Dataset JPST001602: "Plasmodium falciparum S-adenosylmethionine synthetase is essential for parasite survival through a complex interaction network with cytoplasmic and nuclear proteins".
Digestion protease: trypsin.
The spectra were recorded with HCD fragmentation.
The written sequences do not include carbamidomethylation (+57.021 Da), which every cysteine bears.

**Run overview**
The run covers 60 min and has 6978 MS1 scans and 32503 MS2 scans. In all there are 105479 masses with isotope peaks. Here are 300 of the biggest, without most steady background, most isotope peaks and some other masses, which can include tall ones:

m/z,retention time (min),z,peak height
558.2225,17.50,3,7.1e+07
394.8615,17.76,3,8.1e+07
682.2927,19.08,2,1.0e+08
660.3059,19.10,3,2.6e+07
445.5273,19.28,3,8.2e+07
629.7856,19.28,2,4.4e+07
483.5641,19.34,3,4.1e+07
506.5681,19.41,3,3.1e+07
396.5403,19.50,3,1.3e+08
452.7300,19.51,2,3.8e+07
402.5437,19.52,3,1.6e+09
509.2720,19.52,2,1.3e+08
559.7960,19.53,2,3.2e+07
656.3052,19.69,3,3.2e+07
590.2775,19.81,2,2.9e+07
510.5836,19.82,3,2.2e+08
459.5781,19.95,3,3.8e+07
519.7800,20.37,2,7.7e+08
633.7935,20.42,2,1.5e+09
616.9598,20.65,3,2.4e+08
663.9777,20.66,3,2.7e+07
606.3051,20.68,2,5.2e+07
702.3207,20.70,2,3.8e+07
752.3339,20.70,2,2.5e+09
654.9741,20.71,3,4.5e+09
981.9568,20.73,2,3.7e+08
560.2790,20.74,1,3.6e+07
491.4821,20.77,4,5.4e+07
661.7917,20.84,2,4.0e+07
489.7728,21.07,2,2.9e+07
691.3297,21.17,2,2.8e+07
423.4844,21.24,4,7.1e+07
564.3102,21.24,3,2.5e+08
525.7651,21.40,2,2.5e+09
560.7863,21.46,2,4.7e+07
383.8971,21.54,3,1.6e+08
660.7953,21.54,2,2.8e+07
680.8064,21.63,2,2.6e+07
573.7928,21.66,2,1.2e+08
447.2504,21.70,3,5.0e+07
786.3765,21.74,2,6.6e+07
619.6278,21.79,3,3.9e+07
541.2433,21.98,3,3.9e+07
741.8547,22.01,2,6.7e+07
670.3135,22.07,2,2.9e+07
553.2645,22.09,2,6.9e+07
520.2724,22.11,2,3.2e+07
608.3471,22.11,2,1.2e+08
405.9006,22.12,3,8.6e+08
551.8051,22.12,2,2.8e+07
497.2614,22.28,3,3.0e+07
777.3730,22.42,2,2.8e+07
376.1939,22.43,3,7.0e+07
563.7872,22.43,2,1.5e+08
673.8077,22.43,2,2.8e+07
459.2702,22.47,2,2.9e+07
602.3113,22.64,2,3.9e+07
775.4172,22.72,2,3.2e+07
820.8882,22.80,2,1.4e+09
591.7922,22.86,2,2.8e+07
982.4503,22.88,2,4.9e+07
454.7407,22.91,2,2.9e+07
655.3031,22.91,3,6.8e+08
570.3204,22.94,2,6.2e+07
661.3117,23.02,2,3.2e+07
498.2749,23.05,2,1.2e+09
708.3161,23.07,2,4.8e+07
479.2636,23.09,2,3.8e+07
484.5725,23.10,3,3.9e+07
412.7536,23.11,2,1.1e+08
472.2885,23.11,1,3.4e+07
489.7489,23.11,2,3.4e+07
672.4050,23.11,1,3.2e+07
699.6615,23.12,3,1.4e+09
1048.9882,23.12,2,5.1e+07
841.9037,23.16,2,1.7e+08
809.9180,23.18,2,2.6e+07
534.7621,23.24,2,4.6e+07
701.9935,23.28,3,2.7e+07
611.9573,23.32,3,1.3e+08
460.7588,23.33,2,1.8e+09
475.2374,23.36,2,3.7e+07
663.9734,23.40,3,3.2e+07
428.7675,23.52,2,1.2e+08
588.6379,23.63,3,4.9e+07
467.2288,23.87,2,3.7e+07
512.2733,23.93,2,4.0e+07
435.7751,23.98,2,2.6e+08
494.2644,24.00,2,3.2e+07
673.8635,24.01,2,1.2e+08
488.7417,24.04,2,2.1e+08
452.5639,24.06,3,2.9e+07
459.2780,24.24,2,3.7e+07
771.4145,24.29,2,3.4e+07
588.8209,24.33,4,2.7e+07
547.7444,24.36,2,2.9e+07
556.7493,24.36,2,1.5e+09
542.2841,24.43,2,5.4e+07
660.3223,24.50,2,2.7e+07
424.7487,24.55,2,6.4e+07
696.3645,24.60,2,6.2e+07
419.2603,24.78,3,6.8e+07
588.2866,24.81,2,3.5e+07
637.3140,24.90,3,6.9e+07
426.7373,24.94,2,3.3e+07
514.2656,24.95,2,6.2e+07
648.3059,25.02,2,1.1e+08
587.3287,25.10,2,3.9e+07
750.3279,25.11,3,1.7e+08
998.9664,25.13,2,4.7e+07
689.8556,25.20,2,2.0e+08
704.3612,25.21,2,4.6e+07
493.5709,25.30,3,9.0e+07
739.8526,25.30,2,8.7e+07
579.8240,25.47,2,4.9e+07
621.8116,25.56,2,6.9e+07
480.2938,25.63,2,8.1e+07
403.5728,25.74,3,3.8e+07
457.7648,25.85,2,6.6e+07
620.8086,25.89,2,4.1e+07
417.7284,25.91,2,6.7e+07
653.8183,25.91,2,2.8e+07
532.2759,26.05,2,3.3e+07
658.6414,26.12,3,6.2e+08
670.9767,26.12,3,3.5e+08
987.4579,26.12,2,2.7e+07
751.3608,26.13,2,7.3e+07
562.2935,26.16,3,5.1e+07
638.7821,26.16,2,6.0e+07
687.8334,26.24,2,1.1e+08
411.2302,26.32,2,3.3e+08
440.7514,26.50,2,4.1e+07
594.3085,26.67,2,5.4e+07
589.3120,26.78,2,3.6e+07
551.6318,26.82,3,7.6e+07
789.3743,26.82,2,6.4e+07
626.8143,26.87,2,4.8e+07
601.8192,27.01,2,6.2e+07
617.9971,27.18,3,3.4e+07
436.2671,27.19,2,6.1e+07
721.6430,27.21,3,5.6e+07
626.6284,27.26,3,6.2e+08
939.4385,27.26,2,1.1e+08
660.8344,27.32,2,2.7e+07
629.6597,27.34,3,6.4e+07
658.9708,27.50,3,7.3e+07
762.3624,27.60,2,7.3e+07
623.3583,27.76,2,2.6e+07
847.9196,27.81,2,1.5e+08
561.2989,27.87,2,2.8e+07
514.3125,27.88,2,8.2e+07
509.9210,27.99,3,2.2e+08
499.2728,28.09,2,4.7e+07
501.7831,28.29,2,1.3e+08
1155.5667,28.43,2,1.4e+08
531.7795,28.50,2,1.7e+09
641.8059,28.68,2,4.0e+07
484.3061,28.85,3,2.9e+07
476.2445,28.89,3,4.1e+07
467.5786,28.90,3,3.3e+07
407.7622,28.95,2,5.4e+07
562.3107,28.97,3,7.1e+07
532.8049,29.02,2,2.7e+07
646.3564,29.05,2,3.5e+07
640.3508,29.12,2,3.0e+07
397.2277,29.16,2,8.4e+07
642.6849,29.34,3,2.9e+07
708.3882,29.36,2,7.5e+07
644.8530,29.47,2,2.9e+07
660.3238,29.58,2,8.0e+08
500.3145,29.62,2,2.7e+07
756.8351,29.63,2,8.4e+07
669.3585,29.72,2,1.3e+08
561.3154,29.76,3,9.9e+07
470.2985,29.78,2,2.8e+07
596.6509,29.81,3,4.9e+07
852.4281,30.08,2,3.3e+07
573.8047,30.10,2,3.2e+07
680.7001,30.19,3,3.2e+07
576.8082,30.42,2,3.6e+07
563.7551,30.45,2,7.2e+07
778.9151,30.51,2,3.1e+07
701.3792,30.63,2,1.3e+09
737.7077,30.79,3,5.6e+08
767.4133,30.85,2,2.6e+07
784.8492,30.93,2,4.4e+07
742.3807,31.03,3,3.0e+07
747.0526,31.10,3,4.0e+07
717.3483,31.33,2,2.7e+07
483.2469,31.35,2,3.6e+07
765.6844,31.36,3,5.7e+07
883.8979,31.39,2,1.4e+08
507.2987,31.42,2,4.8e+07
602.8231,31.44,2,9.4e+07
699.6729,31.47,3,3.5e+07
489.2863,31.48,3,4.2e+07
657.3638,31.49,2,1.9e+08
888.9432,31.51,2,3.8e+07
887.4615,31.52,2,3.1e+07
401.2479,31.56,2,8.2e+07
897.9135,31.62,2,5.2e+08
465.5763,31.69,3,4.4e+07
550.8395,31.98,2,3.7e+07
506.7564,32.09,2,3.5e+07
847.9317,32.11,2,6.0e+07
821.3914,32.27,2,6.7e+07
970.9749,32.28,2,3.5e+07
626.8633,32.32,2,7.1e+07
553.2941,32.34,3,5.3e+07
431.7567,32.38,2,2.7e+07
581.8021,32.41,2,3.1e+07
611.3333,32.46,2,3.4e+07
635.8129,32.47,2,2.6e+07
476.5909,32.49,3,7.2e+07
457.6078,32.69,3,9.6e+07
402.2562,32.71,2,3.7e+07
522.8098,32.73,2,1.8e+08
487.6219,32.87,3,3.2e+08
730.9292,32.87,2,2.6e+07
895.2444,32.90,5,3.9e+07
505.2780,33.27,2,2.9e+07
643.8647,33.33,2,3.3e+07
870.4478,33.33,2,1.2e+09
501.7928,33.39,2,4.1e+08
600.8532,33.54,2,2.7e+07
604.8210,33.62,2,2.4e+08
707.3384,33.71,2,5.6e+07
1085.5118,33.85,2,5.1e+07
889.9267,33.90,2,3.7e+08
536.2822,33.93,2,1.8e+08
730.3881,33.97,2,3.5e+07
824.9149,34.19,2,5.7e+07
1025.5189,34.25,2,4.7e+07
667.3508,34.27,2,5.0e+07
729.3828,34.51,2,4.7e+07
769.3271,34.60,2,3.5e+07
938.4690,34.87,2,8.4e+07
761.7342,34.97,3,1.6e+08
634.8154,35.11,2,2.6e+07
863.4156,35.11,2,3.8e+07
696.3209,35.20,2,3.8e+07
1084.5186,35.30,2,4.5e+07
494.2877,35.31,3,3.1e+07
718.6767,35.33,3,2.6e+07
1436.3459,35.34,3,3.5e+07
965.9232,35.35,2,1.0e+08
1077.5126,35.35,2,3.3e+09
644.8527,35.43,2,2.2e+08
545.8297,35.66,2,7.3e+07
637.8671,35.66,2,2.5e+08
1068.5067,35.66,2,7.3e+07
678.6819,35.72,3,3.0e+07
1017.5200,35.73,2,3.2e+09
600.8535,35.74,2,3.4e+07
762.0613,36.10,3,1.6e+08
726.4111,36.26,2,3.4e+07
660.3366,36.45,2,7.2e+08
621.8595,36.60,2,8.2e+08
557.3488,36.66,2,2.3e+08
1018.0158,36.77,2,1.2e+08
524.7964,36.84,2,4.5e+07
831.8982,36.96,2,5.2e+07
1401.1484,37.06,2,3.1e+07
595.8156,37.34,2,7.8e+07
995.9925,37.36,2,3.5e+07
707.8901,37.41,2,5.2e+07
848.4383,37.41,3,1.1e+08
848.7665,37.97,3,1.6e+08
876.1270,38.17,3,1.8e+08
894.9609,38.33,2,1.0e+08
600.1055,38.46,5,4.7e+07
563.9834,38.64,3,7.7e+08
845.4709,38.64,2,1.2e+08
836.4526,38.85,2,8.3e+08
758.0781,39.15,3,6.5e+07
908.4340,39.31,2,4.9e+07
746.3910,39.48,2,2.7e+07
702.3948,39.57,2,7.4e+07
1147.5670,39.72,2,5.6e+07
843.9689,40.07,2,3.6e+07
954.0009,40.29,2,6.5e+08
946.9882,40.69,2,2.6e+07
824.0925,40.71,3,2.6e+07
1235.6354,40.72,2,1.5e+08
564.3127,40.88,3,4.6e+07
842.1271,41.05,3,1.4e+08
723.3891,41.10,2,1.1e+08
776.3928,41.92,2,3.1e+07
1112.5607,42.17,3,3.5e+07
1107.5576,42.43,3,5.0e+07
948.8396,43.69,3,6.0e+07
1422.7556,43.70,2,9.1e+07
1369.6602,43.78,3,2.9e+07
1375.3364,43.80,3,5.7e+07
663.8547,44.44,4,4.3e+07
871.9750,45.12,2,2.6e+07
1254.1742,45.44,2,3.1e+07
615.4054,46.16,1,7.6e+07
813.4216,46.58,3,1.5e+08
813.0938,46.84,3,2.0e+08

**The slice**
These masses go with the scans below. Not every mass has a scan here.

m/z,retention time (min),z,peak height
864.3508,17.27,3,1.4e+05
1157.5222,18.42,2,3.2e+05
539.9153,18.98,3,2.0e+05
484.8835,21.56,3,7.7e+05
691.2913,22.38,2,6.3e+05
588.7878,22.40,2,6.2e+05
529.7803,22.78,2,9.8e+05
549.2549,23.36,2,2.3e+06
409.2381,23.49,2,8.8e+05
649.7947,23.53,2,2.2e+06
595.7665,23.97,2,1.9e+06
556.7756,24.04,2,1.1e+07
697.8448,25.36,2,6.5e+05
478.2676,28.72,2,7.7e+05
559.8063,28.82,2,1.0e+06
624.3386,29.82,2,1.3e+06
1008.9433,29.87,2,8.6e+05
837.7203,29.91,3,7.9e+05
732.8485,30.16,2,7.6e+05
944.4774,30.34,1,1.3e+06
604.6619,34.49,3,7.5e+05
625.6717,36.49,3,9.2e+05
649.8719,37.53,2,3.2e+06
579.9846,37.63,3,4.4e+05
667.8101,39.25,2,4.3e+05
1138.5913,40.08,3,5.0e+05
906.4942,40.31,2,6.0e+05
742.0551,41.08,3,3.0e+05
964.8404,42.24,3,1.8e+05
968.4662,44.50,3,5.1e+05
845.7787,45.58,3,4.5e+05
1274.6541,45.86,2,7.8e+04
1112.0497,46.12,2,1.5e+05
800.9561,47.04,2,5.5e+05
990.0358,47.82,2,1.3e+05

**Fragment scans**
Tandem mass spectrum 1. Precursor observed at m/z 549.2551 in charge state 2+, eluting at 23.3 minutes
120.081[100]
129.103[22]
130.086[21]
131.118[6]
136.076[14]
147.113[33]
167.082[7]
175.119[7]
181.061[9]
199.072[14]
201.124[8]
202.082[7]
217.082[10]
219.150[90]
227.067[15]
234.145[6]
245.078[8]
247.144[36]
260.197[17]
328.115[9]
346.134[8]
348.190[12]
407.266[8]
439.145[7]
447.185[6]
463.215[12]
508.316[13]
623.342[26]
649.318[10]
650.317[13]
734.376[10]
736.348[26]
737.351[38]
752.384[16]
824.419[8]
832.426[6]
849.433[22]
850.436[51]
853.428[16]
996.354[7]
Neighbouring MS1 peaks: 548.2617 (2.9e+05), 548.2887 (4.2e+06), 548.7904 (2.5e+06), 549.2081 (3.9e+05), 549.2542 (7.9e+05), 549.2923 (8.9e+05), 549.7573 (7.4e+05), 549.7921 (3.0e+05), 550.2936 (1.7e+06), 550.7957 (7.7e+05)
Peak identities:
147.113,y1 +K
260.197,y2 +L
407.266,y3 +F
508.316,y4 +T
623.342,y5 +D
752.384,y6 +E
853.428,y7 +T
245.078,b2 +ED
129.103,y1-H2O
130.086,y1-NH3
734.376,y6-H2O
227.067,b2-H2O
328.115,b3-H2O
217.082,a2
120.081,F immonium
Proposed peptide: EDTEDTFLK
Probability: 0.99
Alternative assignments: n/a

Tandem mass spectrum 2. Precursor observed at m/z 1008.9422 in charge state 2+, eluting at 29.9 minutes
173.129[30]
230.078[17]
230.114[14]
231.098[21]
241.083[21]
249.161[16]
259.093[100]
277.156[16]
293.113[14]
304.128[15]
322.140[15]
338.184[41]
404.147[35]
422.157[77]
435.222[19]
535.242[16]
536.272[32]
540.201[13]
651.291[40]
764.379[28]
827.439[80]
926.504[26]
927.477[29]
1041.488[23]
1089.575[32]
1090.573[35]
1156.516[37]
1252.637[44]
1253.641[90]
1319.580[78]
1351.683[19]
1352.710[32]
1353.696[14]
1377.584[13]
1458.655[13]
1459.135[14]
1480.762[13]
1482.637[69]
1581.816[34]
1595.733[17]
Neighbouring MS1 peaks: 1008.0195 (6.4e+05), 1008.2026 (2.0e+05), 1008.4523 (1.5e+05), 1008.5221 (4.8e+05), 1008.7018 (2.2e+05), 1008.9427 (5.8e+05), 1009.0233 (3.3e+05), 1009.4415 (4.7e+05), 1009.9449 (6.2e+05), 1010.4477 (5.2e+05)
Peak identities:
435.222,y4
536.272,y5 +T
651.291,y6 +D
764.379,y7 +L
1041.488,y9 +NY
1156.516,y10 +D
1319.580,y11 +Y
1482.637,y12 +Y
1595.733,y13 +L
259.093,b2 +EE
422.157,b3 +Y
535.242,b4 +L
241.083,b2-H2O
404.147,b3-H2O
231.098,a2
230.078,internal DN
249.161,internal YL-CO
277.156,internal YL
293.113,internal EY
Proposed peptide: EEYLYYDNYLDTSSNK
Probability: 0.99
Alternative assignments: n/a
Looks chimeric with: YGTITQVYYVPATAQSPR, charge 2, m/z 1008.02; its peaks: b3 322.140, y8 827.439, y9 926.504, y10 1089.575, y11 1252.637

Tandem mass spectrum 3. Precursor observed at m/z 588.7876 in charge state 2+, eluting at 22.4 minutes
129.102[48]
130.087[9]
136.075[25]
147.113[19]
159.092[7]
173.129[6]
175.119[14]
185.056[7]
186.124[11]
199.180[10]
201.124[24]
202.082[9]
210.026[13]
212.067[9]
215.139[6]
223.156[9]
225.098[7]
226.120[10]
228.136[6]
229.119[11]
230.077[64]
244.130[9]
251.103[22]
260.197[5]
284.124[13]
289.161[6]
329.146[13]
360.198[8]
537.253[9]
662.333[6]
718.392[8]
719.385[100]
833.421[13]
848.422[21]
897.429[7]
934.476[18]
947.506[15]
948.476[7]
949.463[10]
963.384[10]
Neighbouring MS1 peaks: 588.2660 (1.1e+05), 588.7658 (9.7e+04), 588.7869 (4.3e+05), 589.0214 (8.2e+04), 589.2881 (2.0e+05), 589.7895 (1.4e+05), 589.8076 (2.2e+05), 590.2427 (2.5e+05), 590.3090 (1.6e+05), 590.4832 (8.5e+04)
Peak identities:
175.119,y1 +R
289.161,y2 +N
719.385,y6
360.198,y6^2
848.422,y7 +E
230.077,b2 +DN
329.146,b3 +V
212.067,b2-H2O
202.082,a2
201.124,internal VE-CO
229.119,internal VE
Proposed peptide: DNVEPSFVNR
Probability: 0.99
Alternative assignments: n/a

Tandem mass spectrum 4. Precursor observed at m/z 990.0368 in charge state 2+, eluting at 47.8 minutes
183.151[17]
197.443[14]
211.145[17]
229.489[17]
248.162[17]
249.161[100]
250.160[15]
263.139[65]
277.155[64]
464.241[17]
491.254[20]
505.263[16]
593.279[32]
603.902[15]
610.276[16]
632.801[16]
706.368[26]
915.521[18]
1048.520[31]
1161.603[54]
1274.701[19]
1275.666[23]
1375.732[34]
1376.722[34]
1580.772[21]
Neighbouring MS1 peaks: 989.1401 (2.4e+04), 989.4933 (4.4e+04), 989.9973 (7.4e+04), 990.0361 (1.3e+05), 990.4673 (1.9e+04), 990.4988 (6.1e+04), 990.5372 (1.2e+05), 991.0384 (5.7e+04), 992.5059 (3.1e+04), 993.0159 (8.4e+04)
Peak identities:
248.162,y2 +TK
464.241,y4 +SE
593.279,y5 +E
706.368,y6 +I
1048.520,y9 +DNI
1161.603,y10 +L
1274.701,y11 +L
1375.732,y12 +T
277.155,b2 +YI
491.254,b4 +VD
249.161,a2
Proposed peptide: YIVDLTLLDNIIESETK
Probability: 0.99
Alternative assignments: n/a

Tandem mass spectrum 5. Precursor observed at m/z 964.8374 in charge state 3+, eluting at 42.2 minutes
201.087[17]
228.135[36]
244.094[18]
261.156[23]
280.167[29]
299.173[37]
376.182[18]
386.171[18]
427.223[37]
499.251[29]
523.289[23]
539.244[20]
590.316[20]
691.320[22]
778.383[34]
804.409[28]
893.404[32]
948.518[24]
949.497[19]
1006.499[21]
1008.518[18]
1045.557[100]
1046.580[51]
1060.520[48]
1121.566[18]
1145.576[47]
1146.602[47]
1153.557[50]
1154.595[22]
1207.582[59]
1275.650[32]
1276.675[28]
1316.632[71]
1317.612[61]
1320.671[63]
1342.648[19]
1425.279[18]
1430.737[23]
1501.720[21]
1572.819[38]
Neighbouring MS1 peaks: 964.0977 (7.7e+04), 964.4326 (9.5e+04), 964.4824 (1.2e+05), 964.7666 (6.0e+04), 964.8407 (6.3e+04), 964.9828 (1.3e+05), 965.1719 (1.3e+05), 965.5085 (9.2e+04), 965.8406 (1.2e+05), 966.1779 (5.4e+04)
Peak identities:
948.518,y8
1045.557,y9 +P
523.289,y9^2
1146.602,y10 +T
1275.650,y11 +E
1572.819,y14 +PSI
691.320,b5
804.409,b6 +I
1060.520,b9 +ANA
1207.582,b10 +F
1320.671,b11 +L
299.173,internal IAN
Proposed peptide: YYNIHIANAFLPSIETPGFIQENLK
Probability: 0.90
Alternative assignments: n/a
Looks chimeric with: EAINAIYFIDGMTLDNK, charge 2, m/z 964.48; its peaks: b2 201.087, y2 261.156, y3 376.182, b5 499.251, y5 590.316, y8 893.404, y10 1153.557

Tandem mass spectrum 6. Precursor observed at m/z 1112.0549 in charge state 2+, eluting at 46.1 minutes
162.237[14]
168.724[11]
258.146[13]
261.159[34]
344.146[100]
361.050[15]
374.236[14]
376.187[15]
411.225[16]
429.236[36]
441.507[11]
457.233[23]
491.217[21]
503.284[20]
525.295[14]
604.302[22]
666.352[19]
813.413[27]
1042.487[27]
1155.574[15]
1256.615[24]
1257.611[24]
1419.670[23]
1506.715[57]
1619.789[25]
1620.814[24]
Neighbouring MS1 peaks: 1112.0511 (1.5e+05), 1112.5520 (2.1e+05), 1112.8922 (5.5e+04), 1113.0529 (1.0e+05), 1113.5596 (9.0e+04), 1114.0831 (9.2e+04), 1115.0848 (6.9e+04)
Peak identities:
503.284,y4
666.352,y5 +Y
813.413,y6 +F
1042.487,y8 +ND
1155.574,y9 +L
1256.615,y10 +T
1419.670,y11 +Y
1506.715,y12 +S
1619.789,y13 +L
344.146,b3 +LDD
457.233,b4 +I
604.302,b5 +F
258.146,y2-H2O
429.236,a4
261.159,internal IF
376.187,internal DIF
491.217,internal DDIF
1257.611,y10 iso1
Proposed peptide: LDDIFLSYTLNDFYNLEK
Probability: 0.99
Alternative assignments: n/a

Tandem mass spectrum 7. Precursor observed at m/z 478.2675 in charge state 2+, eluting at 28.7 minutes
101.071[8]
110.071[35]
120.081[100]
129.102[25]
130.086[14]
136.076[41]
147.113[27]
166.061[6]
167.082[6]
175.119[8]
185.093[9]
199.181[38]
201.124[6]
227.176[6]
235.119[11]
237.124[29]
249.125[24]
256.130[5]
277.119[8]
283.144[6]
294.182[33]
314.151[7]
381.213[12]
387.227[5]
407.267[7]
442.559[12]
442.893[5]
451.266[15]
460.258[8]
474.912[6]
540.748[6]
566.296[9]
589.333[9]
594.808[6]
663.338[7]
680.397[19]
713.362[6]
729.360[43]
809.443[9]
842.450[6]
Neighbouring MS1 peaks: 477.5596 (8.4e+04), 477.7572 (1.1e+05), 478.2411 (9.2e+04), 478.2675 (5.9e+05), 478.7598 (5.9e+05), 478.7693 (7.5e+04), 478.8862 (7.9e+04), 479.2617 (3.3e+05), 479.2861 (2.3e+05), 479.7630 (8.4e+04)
Peak identities:
175.119,y1 +R
451.266,y3 +YI
566.296,y4 +D
729.360,y5 +Y
842.450,y6 +I
227.176,b2 +LI
199.181,a2
136.076,Y immonium
Proposed peptide: LIYDYIR
Probability: 0.90
Alternative assignments: n/a
Looks chimeric with: FESSVLFK, charge 2, m/z 478.76; its peaks: y1 147.113, b2 277.119, y2 294.182, y3 407.267, b6 663.338, y6 680.397, y7 809.443

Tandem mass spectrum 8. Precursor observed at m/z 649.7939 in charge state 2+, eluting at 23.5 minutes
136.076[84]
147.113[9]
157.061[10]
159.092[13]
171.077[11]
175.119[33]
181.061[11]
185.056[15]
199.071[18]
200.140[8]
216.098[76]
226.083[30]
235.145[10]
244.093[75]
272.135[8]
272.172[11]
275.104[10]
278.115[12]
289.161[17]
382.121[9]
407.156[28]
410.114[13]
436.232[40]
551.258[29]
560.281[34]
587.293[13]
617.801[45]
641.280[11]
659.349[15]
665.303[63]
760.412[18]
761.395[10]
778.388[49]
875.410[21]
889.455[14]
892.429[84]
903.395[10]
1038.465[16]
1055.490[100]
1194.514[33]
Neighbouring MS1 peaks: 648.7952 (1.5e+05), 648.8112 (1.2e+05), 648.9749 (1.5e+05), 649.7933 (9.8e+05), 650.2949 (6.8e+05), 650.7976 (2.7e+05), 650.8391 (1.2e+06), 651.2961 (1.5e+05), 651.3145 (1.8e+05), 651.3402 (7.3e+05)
Peak identities:
175.119,y1 +R
289.161,y2 +N
436.232,y3 +F
551.258,y4 +D
665.303,y5 +N
778.388,y6 +L
892.429,y7 +N
1055.490,y8 +Y
244.093,b2 +NE
407.156,b3 +Y
272.135,y2-NH3
875.410,y7-NH3
1038.465,y8-NH3
226.083,b2-H2O
216.098,a2
641.280,precursor-NH3^2
278.115,internal YN
136.076,Y immonium
Proposed peptide: NEYNLNDFNR
Probability: 0.99
Alternative assignments: n/a

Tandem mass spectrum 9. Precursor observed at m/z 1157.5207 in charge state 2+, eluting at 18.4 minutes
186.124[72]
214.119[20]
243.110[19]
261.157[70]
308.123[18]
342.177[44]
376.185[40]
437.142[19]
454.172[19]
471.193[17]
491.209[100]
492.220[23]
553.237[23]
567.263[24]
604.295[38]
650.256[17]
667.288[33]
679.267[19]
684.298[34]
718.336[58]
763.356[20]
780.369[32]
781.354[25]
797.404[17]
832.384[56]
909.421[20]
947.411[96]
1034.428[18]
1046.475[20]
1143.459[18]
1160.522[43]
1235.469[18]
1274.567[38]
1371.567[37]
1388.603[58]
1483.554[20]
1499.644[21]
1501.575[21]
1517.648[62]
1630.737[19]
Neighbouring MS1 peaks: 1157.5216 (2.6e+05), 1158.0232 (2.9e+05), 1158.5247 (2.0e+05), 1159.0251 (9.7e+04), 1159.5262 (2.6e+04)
Peak identities:
261.157,y2 +NK
376.185,y3 +D
491.209,y4 +D
604.295,y5 +I
718.336,y6 +N
832.384,y7 +N
947.411,y8 +D
1046.475,y9 +V
1160.522,y10 +N
1274.567,y11 +N
1388.603,y12 +N
1517.648,y13 +E
1630.737,y14 +I
214.119,b2 +NV
342.177,b3 +Q
684.298,b6 +NNN
797.404,b7 +I
1371.567,y12-NH3
1499.644,y13-H2O
553.237,b5-NH3
667.288,b6-NH3
780.369,b7-NH3
909.421,b8-NH3
186.124,a2
243.110,internal QN
471.193,internal QNNN
Proposed peptide: NVQNNNIENNNVDNNIDDNK
Probability: 0.99
Alternative assignments: n/a

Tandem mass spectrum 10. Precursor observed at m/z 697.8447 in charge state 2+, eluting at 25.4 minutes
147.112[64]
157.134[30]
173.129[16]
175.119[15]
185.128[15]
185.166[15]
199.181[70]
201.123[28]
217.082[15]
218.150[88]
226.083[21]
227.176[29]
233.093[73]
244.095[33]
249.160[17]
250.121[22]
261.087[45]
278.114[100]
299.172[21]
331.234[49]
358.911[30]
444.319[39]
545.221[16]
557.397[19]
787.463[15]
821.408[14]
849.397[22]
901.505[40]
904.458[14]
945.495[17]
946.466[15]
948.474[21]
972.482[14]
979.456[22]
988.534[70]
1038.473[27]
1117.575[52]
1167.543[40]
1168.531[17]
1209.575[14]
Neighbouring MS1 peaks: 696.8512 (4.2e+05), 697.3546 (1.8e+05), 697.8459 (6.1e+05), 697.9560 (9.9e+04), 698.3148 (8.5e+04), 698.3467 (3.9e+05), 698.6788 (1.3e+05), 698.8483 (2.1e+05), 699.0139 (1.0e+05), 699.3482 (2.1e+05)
Peak identities:
147.112,y1 +K
218.150,y2 +A
331.234,y3 +I
444.319,y4 +L
557.397,y5 +I
787.463,y7 +DD
901.505,y8 +N
988.534,y9 +S
1117.575,y10 +E
278.114,b2 +YN
201.123,y2-NH3
261.087,b2-NH3
250.121,a2
157.134,internal IA-CO
185.128,internal IA
199.181,internal IL-CO
217.082,internal ES
226.083,internal NE-H2O
227.176,internal IL
244.095,internal NE
Proposed peptide: YNESNDDILIAK
Probability: 0.99
Alternative assignments: n/a

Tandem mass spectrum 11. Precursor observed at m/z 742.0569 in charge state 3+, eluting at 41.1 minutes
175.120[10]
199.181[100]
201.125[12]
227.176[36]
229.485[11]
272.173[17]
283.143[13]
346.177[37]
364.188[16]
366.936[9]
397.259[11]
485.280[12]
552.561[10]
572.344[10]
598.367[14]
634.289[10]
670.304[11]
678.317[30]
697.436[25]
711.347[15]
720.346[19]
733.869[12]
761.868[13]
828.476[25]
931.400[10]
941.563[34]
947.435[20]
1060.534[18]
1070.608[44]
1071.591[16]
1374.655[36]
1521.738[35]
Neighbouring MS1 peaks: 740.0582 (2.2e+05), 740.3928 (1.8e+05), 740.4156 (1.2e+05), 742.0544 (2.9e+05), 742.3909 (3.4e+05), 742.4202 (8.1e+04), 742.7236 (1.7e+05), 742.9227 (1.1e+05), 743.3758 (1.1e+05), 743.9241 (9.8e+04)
Peak identities:
397.259,y3 +LHK
947.435,y7
1060.534,y8 +I
1374.655,y11 +GEQ
1521.738,y12 +F
227.176,b2 +II
572.344,b5-H2O
199.181,a2
346.177,internal IYS-H2O
364.188,internal IYS
Proposed peptide: IIYSLIFGEQINECFLHK
Probability: 0.90
Alternative assignments: n/a

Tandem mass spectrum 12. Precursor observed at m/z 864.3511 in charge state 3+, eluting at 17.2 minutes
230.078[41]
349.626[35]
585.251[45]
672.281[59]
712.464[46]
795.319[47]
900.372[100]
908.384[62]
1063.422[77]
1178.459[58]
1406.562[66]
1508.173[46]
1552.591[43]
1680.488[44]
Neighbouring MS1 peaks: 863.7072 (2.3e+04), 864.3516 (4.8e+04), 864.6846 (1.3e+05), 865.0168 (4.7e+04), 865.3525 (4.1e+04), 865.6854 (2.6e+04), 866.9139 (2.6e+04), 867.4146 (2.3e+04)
Peak identities:
585.251,y4
672.281,y5 +S
900.372,y7 +NN
1063.422,y8 +Y
1178.459,y9 +D
1406.562,y11 +NN
795.319,b7
908.384,b8 +I
1552.591,y12-NH3
230.078,internal ND
Proposed peptide: NSHNNNNINYNNDYNNSYCSR
Probability: 0.90
Alternative assignments: n/a

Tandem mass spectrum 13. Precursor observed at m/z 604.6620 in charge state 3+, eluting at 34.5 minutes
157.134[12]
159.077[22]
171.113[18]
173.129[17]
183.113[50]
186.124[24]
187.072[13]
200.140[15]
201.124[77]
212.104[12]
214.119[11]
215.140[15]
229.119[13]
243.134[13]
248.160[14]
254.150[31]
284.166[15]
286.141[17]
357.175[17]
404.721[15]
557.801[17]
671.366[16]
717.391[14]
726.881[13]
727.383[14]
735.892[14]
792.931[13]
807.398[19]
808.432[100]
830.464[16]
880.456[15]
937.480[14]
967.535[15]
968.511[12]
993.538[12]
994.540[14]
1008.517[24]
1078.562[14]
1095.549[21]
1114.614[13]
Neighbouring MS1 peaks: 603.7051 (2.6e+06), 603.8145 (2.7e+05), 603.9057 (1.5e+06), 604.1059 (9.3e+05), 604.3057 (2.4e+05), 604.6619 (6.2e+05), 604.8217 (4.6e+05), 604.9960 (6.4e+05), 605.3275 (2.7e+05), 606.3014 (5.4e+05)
Peak identities:
248.160,y2 +TK
717.391,y6
830.464,y7 +I
967.535,y8 +H
1114.614,y9 +F
557.801,y9^2
671.366,y11^2 +NI
735.892,y12^2 +E
229.119,b2 +EV
726.881,y12-H2O^2
727.383,y12-NH3^2
1078.562,b9-NH3
201.124,a2
357.175,internal LEN
Proposed peptide: EVLENIFHINNIQTK
Probability: 0.99
Alternative assignments: n/a

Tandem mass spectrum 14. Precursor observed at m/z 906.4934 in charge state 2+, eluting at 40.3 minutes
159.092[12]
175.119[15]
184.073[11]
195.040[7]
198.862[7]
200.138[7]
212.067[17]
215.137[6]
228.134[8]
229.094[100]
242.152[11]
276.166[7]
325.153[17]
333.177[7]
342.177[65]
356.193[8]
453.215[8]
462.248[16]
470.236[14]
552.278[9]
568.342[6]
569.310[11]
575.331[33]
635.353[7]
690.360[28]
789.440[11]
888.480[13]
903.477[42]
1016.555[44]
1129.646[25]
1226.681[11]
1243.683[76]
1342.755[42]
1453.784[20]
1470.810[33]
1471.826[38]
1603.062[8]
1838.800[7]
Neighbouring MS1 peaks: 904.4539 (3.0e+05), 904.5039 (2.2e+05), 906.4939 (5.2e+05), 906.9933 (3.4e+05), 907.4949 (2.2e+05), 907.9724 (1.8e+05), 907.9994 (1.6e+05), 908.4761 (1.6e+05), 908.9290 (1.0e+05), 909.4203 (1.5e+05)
Peak identities:
175.119,y1 +R
276.166,y2 +T
462.248,y3 +W
575.331,y4 +I
690.360,y5 +D
789.440,y6 +V
903.477,y7 +N
1016.555,y8 +I
1129.646,y9 +L
1243.683,y10 +N
1342.755,y11 +V
1470.810,y12 +Q
229.094,b2 +NN
342.177,b3 +I
470.236,b4 +Q
569.310,b5 +V
1453.784,y12-NH3
212.067,b2-NH3
325.153,b3-NH3
453.215,b4-NH3
552.278,b5-NH3
200.138,internal NI-CO
228.134,internal NI
242.152,internal IQ
356.193,internal NIQ
159.092,W immonium
Proposed peptide: NNIQVNLINVDIWTR
Probability: 0.99
Alternative assignments: n/a

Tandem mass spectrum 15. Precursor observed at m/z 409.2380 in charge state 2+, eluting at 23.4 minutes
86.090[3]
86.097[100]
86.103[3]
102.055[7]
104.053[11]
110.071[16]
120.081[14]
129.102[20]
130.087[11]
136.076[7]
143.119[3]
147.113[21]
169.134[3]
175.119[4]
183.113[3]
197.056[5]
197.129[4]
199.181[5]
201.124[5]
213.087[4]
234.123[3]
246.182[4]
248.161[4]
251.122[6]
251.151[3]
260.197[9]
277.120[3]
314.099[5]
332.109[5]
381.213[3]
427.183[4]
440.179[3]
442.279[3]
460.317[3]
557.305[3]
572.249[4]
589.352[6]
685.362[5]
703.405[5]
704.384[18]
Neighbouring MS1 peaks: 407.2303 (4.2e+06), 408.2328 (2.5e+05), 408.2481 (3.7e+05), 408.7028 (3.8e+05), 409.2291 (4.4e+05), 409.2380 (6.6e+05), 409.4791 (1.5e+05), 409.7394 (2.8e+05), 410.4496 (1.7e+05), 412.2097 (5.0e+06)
Peak identities:
147.113,y1 +K
260.197,y2 +L
460.317,y4 +SI
589.352,y5 +E
704.384,y6 +D
129.102,y1-H2O
130.087,y1-NH3
427.183,b4-H2O
201.124,a2
314.099,internal DES-H2O
332.109,internal DES
86.097,L/I immonium
102.055,E immonium
Proposed peptide: IDESILK
Probability: 0.45
Alternative assignments: IDESLLK - 0.45
These differ only by I and L, which have the same mass.

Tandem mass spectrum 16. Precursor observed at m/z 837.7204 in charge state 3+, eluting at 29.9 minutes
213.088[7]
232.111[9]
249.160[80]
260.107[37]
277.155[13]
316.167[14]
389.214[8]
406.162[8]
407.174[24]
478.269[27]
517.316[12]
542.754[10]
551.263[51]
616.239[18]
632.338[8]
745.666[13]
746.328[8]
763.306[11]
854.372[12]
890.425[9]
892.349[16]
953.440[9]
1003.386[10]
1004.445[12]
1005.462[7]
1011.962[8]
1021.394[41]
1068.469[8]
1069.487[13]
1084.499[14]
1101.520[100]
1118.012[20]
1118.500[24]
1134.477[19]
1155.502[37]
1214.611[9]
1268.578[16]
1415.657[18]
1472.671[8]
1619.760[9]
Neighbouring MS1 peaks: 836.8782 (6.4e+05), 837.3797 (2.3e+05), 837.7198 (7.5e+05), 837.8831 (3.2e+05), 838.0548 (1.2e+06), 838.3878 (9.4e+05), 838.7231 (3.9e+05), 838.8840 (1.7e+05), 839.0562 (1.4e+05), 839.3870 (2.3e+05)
Peak identities:
389.214,y3 +NQK
517.316,y4 +K
632.338,y5 +D
890.425,y7 +EE
1101.520,y9 +PN
551.263,y9^2
1214.611,y10 +I
1472.671,y12 +EE
1619.760,y13 +F
1011.962,y17^2
1069.487,y18^2 +D
1118.012,y19^2 +P
745.666,y19^3
277.155,b2 +YL
1084.499,y9-NH3
542.754,y9-NH3^2
249.160,a2
213.088,internal PD
406.162,internal FEE
616.239,internal PDGSCV
Proposed peptide: YLPDGSCVFEEIPNEEDKNQK
Probability: 0.99
Alternative assignments: n/a
Looks chimeric with: VCFLSDVCSEPAYK, charge 2, m/z 837.88; its peaks: b2 260.107, b3 407.174, y4 478.269, y7 854.372, y8 953.440, y9 1068.469, y10 1155.502, y11 1268.578, y12 1415.657

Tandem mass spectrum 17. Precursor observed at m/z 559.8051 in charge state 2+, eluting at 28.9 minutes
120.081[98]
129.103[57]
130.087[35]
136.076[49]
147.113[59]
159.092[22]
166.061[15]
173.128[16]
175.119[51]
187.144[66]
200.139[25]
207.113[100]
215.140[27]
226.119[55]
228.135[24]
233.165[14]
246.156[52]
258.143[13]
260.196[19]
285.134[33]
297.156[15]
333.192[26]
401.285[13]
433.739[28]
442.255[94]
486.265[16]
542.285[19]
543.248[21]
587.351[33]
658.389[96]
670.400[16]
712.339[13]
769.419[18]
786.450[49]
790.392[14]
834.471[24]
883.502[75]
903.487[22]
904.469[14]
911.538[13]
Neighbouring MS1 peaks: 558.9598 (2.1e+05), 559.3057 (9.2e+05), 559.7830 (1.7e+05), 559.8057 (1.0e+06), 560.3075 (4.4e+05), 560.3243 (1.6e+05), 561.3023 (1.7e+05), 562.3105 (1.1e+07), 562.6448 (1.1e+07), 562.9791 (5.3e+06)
Peak identities:
147.113,y1 +K
260.196,y2 +I
834.471,y7
486.265,y8^2 +H
285.134,b2 +FH
712.339,b6
129.103,y1-H2O
130.087,y1-NH3
120.081,F immonium
Proposed peptide: FHNIAEFIK
Probability: 0.99
Alternative assignments: n/a

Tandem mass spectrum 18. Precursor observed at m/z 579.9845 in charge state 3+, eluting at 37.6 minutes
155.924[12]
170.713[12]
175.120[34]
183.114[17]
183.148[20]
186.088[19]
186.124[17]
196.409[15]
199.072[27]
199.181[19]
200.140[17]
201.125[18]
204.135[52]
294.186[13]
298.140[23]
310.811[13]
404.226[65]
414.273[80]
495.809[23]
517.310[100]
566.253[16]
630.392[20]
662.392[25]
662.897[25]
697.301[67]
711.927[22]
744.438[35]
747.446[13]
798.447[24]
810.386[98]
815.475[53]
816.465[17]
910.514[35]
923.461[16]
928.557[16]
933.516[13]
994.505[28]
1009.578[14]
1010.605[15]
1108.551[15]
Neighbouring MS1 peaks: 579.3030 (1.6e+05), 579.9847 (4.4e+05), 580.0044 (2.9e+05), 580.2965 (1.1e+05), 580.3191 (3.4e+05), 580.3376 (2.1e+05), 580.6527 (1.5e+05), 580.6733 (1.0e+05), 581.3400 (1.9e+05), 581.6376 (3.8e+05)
Peak identities:
175.120,y1 +R
404.226,y3 +TQ
517.310,y4 +L
630.392,y5 +I
744.438,y6 +N
815.475,y7 +A
928.557,y8 +I
566.253,b5
697.301,b6 +M
810.386,b7 +L
923.461,b8 +I
994.505,b9 +A
1108.551,b10 +N
798.447,y7-NH3
186.088,internal AN
Proposed peptide: LEHADMLIANILTQR
Probability: 0.99
Alternative assignments: n/a

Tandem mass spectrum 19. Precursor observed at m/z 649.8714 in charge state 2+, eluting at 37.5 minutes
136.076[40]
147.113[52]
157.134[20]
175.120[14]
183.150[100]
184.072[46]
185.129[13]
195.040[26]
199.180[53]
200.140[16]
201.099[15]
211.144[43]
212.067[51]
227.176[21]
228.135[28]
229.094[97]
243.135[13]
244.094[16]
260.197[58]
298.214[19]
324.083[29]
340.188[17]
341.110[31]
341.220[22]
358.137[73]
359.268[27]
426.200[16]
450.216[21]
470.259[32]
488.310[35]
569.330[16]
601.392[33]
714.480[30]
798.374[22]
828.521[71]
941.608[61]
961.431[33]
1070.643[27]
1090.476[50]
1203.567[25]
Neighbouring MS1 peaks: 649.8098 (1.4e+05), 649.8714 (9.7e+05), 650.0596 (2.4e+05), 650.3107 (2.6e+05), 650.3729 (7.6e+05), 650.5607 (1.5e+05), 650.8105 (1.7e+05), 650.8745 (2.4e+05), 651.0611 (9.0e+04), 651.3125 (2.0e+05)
Peak identities:
147.113,y1 +K
260.197,y2 +I
359.268,y3 +V
488.310,y4 +E
601.392,y5 +L
714.480,y6 +L
828.521,y7 +N
941.608,y8 +I
1070.643,y9 +E
229.094,b2 +NN
358.137,b3 +E
212.067,b2-NH3
341.110,b3-NH3
201.099,a2
199.180,internal LL-CO
200.140,internal IN-CO
227.176,internal LL
228.135,internal IN
243.135,internal EI
244.094,internal NE
341.220,internal INL
470.259,internal EINL
Proposed peptide: NNEINLLEVIK
Probability: 0.99
Alternative assignments: n/a

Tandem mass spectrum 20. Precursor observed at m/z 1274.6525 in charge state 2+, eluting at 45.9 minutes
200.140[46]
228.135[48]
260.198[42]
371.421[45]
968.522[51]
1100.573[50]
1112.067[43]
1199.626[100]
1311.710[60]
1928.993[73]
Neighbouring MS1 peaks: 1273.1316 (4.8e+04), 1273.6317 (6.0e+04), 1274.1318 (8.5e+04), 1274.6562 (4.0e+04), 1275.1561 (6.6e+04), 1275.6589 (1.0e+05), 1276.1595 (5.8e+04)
Peak identities:
260.198,y2 +LK
968.522,y8
1311.710,y11 +IVM
228.135,b2 +NI
200.140,a2
Proposed peptide: NIETYFNNQLIVMGYNNFILK
Probability: 0.60
Alternative assignments: another sequence or form - 0.40

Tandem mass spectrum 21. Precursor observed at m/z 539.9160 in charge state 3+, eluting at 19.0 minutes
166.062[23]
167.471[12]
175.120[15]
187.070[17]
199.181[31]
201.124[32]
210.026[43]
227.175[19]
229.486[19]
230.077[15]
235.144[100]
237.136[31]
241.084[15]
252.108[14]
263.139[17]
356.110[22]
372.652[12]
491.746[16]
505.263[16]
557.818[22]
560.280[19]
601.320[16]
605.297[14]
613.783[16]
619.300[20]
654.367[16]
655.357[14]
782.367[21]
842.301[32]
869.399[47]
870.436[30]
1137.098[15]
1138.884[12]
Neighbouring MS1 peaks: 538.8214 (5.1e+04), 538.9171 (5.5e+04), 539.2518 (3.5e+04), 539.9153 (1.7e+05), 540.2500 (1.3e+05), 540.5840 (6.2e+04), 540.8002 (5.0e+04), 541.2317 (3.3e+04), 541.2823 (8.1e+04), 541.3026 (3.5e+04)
Peak identities:
505.263,y4
619.300,y5 +N
782.367,y6 +Y
869.399,y7 +S
491.746,y8^2 +L
613.783,y10^2 +ED
263.139,b2 +YV
235.144,a2
Proposed peptide: YVEEDLSYNDKDK
Probability: 0.99
Alternative assignments: n/a

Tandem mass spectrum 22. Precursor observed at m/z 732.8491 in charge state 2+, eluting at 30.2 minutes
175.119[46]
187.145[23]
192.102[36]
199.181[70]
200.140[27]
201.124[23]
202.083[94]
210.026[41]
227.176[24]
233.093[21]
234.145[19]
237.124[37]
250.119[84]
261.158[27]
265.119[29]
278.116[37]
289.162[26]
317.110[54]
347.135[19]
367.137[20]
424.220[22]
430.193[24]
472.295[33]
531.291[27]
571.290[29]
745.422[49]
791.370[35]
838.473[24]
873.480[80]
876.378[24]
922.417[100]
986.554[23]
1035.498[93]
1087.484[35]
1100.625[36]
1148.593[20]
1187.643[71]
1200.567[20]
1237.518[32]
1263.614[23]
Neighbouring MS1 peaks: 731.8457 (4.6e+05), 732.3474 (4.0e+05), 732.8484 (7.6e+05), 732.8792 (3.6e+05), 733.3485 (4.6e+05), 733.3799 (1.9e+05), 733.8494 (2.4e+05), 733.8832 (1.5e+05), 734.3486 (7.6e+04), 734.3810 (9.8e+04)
Peak identities:
175.119,y1 +R
791.370,y6
922.417,y7 +M
1035.498,y8 +I
1148.593,y9 +I
1263.614,y10 +D
202.083,b2 +NS
317.110,b3 +D
430.193,b4 +I
Proposed peptide: NSDIIMENEMLR
Probability: 0.99
Alternative assignments: n/a

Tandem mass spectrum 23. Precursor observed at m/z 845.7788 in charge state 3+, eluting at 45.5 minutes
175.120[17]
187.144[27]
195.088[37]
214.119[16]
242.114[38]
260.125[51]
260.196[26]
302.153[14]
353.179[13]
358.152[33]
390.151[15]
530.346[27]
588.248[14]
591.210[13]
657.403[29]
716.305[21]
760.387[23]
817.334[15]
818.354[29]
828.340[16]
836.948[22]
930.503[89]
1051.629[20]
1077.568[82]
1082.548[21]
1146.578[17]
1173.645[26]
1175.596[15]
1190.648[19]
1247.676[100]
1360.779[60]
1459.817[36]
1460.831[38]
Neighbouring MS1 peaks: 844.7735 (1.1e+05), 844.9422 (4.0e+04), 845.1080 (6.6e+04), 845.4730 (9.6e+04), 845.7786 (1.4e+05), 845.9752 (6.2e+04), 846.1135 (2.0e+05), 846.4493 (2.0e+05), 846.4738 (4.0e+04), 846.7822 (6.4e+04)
Peak identities:
175.120,y1 +R
530.346,y4 +NLK
760.387,y6 +DD
930.503,y8 +GL
1077.568,y9 +F
1190.648,y10 +L
1247.676,y11 +G
1360.779,y12 +L
1459.817,y13 +V
260.125,b3 +TGT
1173.645,y10-NH3
242.114,b3-H2O
1460.831,y13 iso1
Proposed peptide: TGTLTEDNMIVLGLFGLDDNLKR
Probability: 0.90
Alternative assignments: n/a

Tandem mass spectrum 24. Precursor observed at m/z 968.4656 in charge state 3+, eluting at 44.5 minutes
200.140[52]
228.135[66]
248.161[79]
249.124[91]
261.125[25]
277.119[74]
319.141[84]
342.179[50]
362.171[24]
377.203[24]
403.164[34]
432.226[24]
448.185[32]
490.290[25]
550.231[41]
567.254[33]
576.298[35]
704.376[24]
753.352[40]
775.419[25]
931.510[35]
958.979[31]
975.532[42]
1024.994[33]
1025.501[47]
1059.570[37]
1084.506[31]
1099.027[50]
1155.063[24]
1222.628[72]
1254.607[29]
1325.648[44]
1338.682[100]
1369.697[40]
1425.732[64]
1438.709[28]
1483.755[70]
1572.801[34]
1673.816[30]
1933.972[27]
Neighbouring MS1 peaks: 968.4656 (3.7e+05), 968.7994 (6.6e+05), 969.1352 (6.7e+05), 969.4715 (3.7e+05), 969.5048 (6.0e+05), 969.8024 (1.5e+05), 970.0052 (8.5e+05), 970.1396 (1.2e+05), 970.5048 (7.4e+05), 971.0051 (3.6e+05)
Peak identities:
248.161,y2 +TK
377.203,y3 +E
490.290,y4 +L
704.376,y6 +DV
775.419,y7 +A
975.532,y9 +TV
1338.682,y12 +PEH
1425.732,y13 +S
1572.801,y14 +F
1673.816,y15 +T
1933.972,y17 +PY
1024.994,y18^2 +D
1155.063,y20^2 +IF
277.119,b2 +FE
448.185,b4 +NG
958.979,y17-NH3^2
249.124,a2
261.125,internal PY
319.141,internal NGF
362.171,internal PYT
432.226,internal NGFI
1025.501,y18^2 iso1
Proposed peptide: FENGFIFDPYTFSPEHTVADVLETK
Probability: 0.99
Alternative assignments: n/a

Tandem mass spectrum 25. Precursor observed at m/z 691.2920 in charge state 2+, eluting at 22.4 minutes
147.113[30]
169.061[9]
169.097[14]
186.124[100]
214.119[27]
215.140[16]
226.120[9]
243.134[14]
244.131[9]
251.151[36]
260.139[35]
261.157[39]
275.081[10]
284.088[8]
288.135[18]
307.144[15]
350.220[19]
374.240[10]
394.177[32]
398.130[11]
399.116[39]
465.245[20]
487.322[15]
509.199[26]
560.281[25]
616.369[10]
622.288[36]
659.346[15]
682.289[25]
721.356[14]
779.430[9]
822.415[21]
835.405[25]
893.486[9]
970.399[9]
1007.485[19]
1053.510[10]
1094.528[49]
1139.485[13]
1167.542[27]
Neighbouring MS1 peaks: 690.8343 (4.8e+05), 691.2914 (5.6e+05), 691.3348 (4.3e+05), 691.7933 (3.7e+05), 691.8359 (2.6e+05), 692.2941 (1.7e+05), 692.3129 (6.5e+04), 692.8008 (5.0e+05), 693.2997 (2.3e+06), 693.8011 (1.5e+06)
Peak identities:
147.113,y1 +K
307.144,y2 +C
394.177,y3 +S
509.199,y4 +D
622.288,y5 +L
721.356,y6 +V
835.405,y7 +N
169.061,b2-NH3
284.088,b3-NH3
398.130,b4-H2O
399.116,b4-NH3
970.399,b9-H2O
682.289,precursor-H2O^2
Proposed peptide: QGDDMNVLDSCK
Probability: 0.99
Alternative assignments: n/a
Looks chimeric with: NVNCNYELINK, charge 2, m/z 690.83; its peaks: b2 214.119, y2 261.157, y3 374.240, y4 487.322, y5 616.369, y6 779.430, y8 1053.510, y9 1167.542

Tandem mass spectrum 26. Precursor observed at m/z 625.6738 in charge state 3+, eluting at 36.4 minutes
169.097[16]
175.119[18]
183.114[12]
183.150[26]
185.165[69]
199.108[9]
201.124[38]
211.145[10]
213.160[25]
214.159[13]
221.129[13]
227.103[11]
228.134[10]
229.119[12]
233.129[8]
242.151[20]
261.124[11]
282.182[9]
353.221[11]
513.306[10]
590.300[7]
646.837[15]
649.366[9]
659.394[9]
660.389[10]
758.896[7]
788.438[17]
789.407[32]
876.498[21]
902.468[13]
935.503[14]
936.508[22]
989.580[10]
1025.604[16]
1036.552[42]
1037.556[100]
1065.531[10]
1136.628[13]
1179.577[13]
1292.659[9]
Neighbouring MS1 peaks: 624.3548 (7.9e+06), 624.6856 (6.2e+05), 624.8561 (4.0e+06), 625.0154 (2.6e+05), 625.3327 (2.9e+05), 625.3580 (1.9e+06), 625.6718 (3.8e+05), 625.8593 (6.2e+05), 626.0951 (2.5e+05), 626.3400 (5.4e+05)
Peak identities:
175.119,y1 +R
902.468,y7
1065.531,y8 +Y
1179.577,y9 +N
590.300,y9^2
1292.659,y10 +L
646.837,y10^2
229.119,b2 +EV
758.896,y12-NH3^2
201.124,a2
Proposed peptide: EVIQILNYIEENNKR
Probability: 0.90
Alternative assignments: n/a

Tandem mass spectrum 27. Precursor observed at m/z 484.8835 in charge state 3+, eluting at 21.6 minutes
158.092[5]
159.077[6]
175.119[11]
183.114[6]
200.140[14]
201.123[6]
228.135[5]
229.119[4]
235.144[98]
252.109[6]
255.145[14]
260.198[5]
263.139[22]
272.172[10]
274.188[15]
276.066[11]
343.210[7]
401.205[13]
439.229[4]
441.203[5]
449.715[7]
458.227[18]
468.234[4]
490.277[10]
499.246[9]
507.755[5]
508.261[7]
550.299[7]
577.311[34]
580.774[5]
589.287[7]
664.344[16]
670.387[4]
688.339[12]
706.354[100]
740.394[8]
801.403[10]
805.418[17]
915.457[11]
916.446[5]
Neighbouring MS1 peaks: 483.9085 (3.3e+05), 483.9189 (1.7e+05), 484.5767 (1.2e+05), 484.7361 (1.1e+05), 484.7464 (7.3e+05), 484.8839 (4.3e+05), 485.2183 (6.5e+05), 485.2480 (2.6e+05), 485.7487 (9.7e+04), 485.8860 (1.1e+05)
Peak identities:
175.119,y1 +R
274.188,y2 +V
550.299,y4 +FE
664.344,y5 +N
801.403,y6 +H
401.205,y6^2
458.227,y7^2 +N
507.755,y8^2 +V
589.287,y9^2 +Y
276.066,b2 +DC
158.092,y1-NH3
449.715,y7-NH3^2
499.246,y8-NH3^2
580.774,y9-NH3^2
Proposed peptide: DCYVNHNFEVR
Probability: 0.99
Alternative assignments: n/a
Looks chimeric with: YVESFAPR, charge 2, m/z 484.75; its peaks: b2 263.139, y2 272.172, y3 343.210, y4 490.277, y5 577.311, y6 706.354, y7 805.418

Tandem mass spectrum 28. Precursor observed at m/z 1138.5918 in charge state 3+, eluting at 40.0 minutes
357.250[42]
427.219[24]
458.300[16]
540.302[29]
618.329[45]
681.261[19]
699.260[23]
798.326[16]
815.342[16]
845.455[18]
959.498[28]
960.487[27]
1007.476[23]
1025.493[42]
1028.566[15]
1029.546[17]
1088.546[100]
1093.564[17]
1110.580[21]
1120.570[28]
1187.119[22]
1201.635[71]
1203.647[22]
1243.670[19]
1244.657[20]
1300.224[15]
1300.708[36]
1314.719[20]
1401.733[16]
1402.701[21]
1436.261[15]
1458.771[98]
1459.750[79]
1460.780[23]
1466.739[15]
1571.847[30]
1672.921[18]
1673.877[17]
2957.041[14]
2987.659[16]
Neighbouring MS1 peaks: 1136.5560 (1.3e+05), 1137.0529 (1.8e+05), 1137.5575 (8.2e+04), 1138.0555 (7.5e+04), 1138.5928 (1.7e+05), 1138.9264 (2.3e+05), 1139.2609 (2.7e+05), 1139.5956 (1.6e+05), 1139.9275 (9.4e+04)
Peak identities:
357.250,y3 +PIK
458.300,y4 +T
618.329,y5 +C
845.455,y7 +NI
959.498,y8 +N
1088.546,y9 +E
1201.635,y10 +I
1314.719,y11 +L
1401.733,y12 +S
1458.771,y13 +G
1571.847,y14 +I
1672.921,y15 +T
1029.546,y18^2 +KEQ
1187.119,y21^2 +SID
1243.670,y22^2 +L
1300.224,y23^2 +I
815.342,b8
699.260,b7-NH3
798.326,b8-NH3
1466.739,b14-H2O
Proposed peptide: VSENNGDVILSIDKEQTIGSLIENNICTPIK
Probability: 0.99
Alternative assignments: n/a

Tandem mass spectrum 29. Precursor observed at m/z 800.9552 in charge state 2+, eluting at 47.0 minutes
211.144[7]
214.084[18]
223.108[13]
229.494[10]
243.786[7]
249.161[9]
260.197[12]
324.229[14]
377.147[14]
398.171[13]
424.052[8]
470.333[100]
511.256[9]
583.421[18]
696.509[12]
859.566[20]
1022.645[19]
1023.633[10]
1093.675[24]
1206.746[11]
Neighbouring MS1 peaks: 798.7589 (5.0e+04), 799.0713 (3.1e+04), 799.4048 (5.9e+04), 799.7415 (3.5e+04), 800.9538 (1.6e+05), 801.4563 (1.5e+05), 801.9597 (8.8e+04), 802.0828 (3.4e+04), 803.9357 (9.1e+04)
Peak identities:
260.197,y2 +LK
470.333,y4 +PL
583.421,y5 +L
696.509,y6 +L
859.566,y7 +Y
1022.645,y8 +Y
1093.675,y9 +A
1206.746,y10 +L
214.084,b3-H2O
377.147,b4-H2O
211.144,internal LP
324.229,internal LLP
398.171,internal AYY
511.256,internal YLAY
Proposed peptide: GSSYLAYYLLPLLK
Probability: 0.99
Alternative assignments: n/a

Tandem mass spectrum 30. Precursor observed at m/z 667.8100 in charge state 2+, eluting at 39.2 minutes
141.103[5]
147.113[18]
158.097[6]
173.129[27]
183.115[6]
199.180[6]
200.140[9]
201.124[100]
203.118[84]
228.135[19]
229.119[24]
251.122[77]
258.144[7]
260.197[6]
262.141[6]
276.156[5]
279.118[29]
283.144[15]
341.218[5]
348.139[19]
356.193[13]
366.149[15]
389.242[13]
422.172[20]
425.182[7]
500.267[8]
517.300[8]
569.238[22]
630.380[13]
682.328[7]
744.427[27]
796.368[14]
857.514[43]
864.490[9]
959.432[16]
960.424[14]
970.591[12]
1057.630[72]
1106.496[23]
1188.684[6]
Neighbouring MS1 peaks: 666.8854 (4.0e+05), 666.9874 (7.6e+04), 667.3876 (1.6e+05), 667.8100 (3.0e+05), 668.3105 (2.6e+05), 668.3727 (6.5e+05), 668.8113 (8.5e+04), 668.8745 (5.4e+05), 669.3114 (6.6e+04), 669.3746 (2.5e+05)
Peak identities:
147.113,y1 +K
262.141,y2 +D
422.172,y3 +C
569.238,y4 +F
682.328,y5 +L
796.368,y6 +N
959.432,y7 +Y
1106.496,y8 +F
229.119,b2 +DI
201.124,a2
425.182,internal FYN
Proposed peptide: DIFYNLFCDK
Probability: 0.99
Alternative assignments: n/a

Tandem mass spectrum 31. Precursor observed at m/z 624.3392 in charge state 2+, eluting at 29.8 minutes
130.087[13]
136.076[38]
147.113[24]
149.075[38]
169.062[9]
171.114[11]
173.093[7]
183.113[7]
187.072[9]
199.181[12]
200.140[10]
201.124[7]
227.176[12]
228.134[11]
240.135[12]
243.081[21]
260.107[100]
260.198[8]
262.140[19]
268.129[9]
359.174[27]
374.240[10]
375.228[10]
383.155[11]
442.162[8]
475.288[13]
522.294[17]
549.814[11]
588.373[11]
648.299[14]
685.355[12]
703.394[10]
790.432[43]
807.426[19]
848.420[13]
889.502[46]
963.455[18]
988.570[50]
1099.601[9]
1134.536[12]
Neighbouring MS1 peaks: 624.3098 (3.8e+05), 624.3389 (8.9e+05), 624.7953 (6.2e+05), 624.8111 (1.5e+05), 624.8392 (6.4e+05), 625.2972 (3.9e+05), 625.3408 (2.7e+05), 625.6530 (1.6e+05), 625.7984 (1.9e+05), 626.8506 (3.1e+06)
Peak identities:
147.113,y1 +K
260.198,y2 +L
374.240,y3 +N
475.288,y4 +T
588.373,y5 +L
703.394,y6 +D
790.432,y7 +S
889.502,y8 +V
988.570,y9 +V
260.107,b2 +MQ
359.174,b3 +V
130.087,y1-NH3
1099.601,y10-NH3
549.814,y10-H2O^2
243.081,b2-NH3
200.140,internal QV-CO
228.134,internal QV
Proposed peptide: MQVVSDLTNLK
Probability: 0.99
Alternative assignments: n/a

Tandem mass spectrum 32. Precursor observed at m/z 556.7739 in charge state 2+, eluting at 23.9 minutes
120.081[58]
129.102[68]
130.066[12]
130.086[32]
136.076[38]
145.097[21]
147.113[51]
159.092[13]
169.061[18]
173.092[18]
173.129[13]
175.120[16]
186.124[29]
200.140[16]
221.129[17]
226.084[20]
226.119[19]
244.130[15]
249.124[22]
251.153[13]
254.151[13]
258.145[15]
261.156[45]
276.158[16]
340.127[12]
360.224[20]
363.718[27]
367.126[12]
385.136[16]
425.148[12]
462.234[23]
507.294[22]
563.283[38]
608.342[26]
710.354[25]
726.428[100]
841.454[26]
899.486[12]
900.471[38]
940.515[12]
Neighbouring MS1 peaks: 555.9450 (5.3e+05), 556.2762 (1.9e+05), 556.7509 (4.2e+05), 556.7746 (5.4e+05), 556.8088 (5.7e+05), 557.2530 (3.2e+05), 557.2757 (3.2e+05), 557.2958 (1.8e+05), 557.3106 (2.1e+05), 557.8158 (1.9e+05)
Peak identities:
147.113,y1 +K
261.156,y2 +N
360.224,y3 +V
507.294,y4 +F
254.151,y4^2
608.342,y5 +T
129.102,y1-H2O
130.086,y1-NH3
244.130,y2-NH3
226.084,b2-H2O
340.127,b3-H2O
462.234,internal TFVN
120.081,F immonium
Proposed peptide: ENNFTFVNK
Probability: 0.99
Alternative assignments: n/a

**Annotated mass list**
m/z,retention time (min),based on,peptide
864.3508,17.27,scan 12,NSHNNNNINYNNDYNNSYCSR
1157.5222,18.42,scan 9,NVQNNNIENNNVDNNIDDNK
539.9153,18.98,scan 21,YVEEDLSYNDKDK
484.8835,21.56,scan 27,DCYVNHNFEVR
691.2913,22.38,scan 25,QGDDMNVLDSCK
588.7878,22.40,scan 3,DNVEPSFVNR
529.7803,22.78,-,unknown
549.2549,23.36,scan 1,EDTEDTFLK
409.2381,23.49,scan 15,IDESILK (I or L uncertain)
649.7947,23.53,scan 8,NEYNLNDFNR
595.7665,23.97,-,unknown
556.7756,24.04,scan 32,ENNFTFVNK
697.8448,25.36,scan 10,YNESNDDILIAK
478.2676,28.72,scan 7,LIYDYIR
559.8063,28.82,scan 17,FHNIAEFIK
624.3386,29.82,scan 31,MQVVSDLTNLK
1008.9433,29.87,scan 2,EEYLYYDNYLDTSSNK
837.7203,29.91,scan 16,YLPDGSCVFEEIPNEEDKNQK
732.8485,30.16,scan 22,NSDIIMENEMLR
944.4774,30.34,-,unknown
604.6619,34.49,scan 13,EVLENIFHINNIQTK
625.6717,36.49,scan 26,EVIQILNYIEENNKR
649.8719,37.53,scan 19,NNEINLLEVIK
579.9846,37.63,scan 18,LEHADMLIANILTQR
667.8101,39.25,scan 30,DIFYNLFCDK
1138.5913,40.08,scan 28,VSENNGDVILSIDKEQTIGSLIENNICTPIK
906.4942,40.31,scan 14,NNIQVNLINVDIWTR
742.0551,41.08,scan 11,IIYSLIFGEQINECFLHK
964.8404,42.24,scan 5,YYNIHIANAFLPSIETPGFIQENLK
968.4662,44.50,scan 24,FENGFIFDPYTFSPEHTVADVLETK
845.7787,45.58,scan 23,TGTLTEDNMIVLGLFGLDDNLKR
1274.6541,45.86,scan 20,NIETYFNNQLIVMGYNNFILK (uncertain)
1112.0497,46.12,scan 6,LDDIFLSYTLNDFYNLEK
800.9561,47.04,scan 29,GSSYLAYYLLPLLK
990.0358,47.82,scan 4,YIVDLTLLDNIIESETK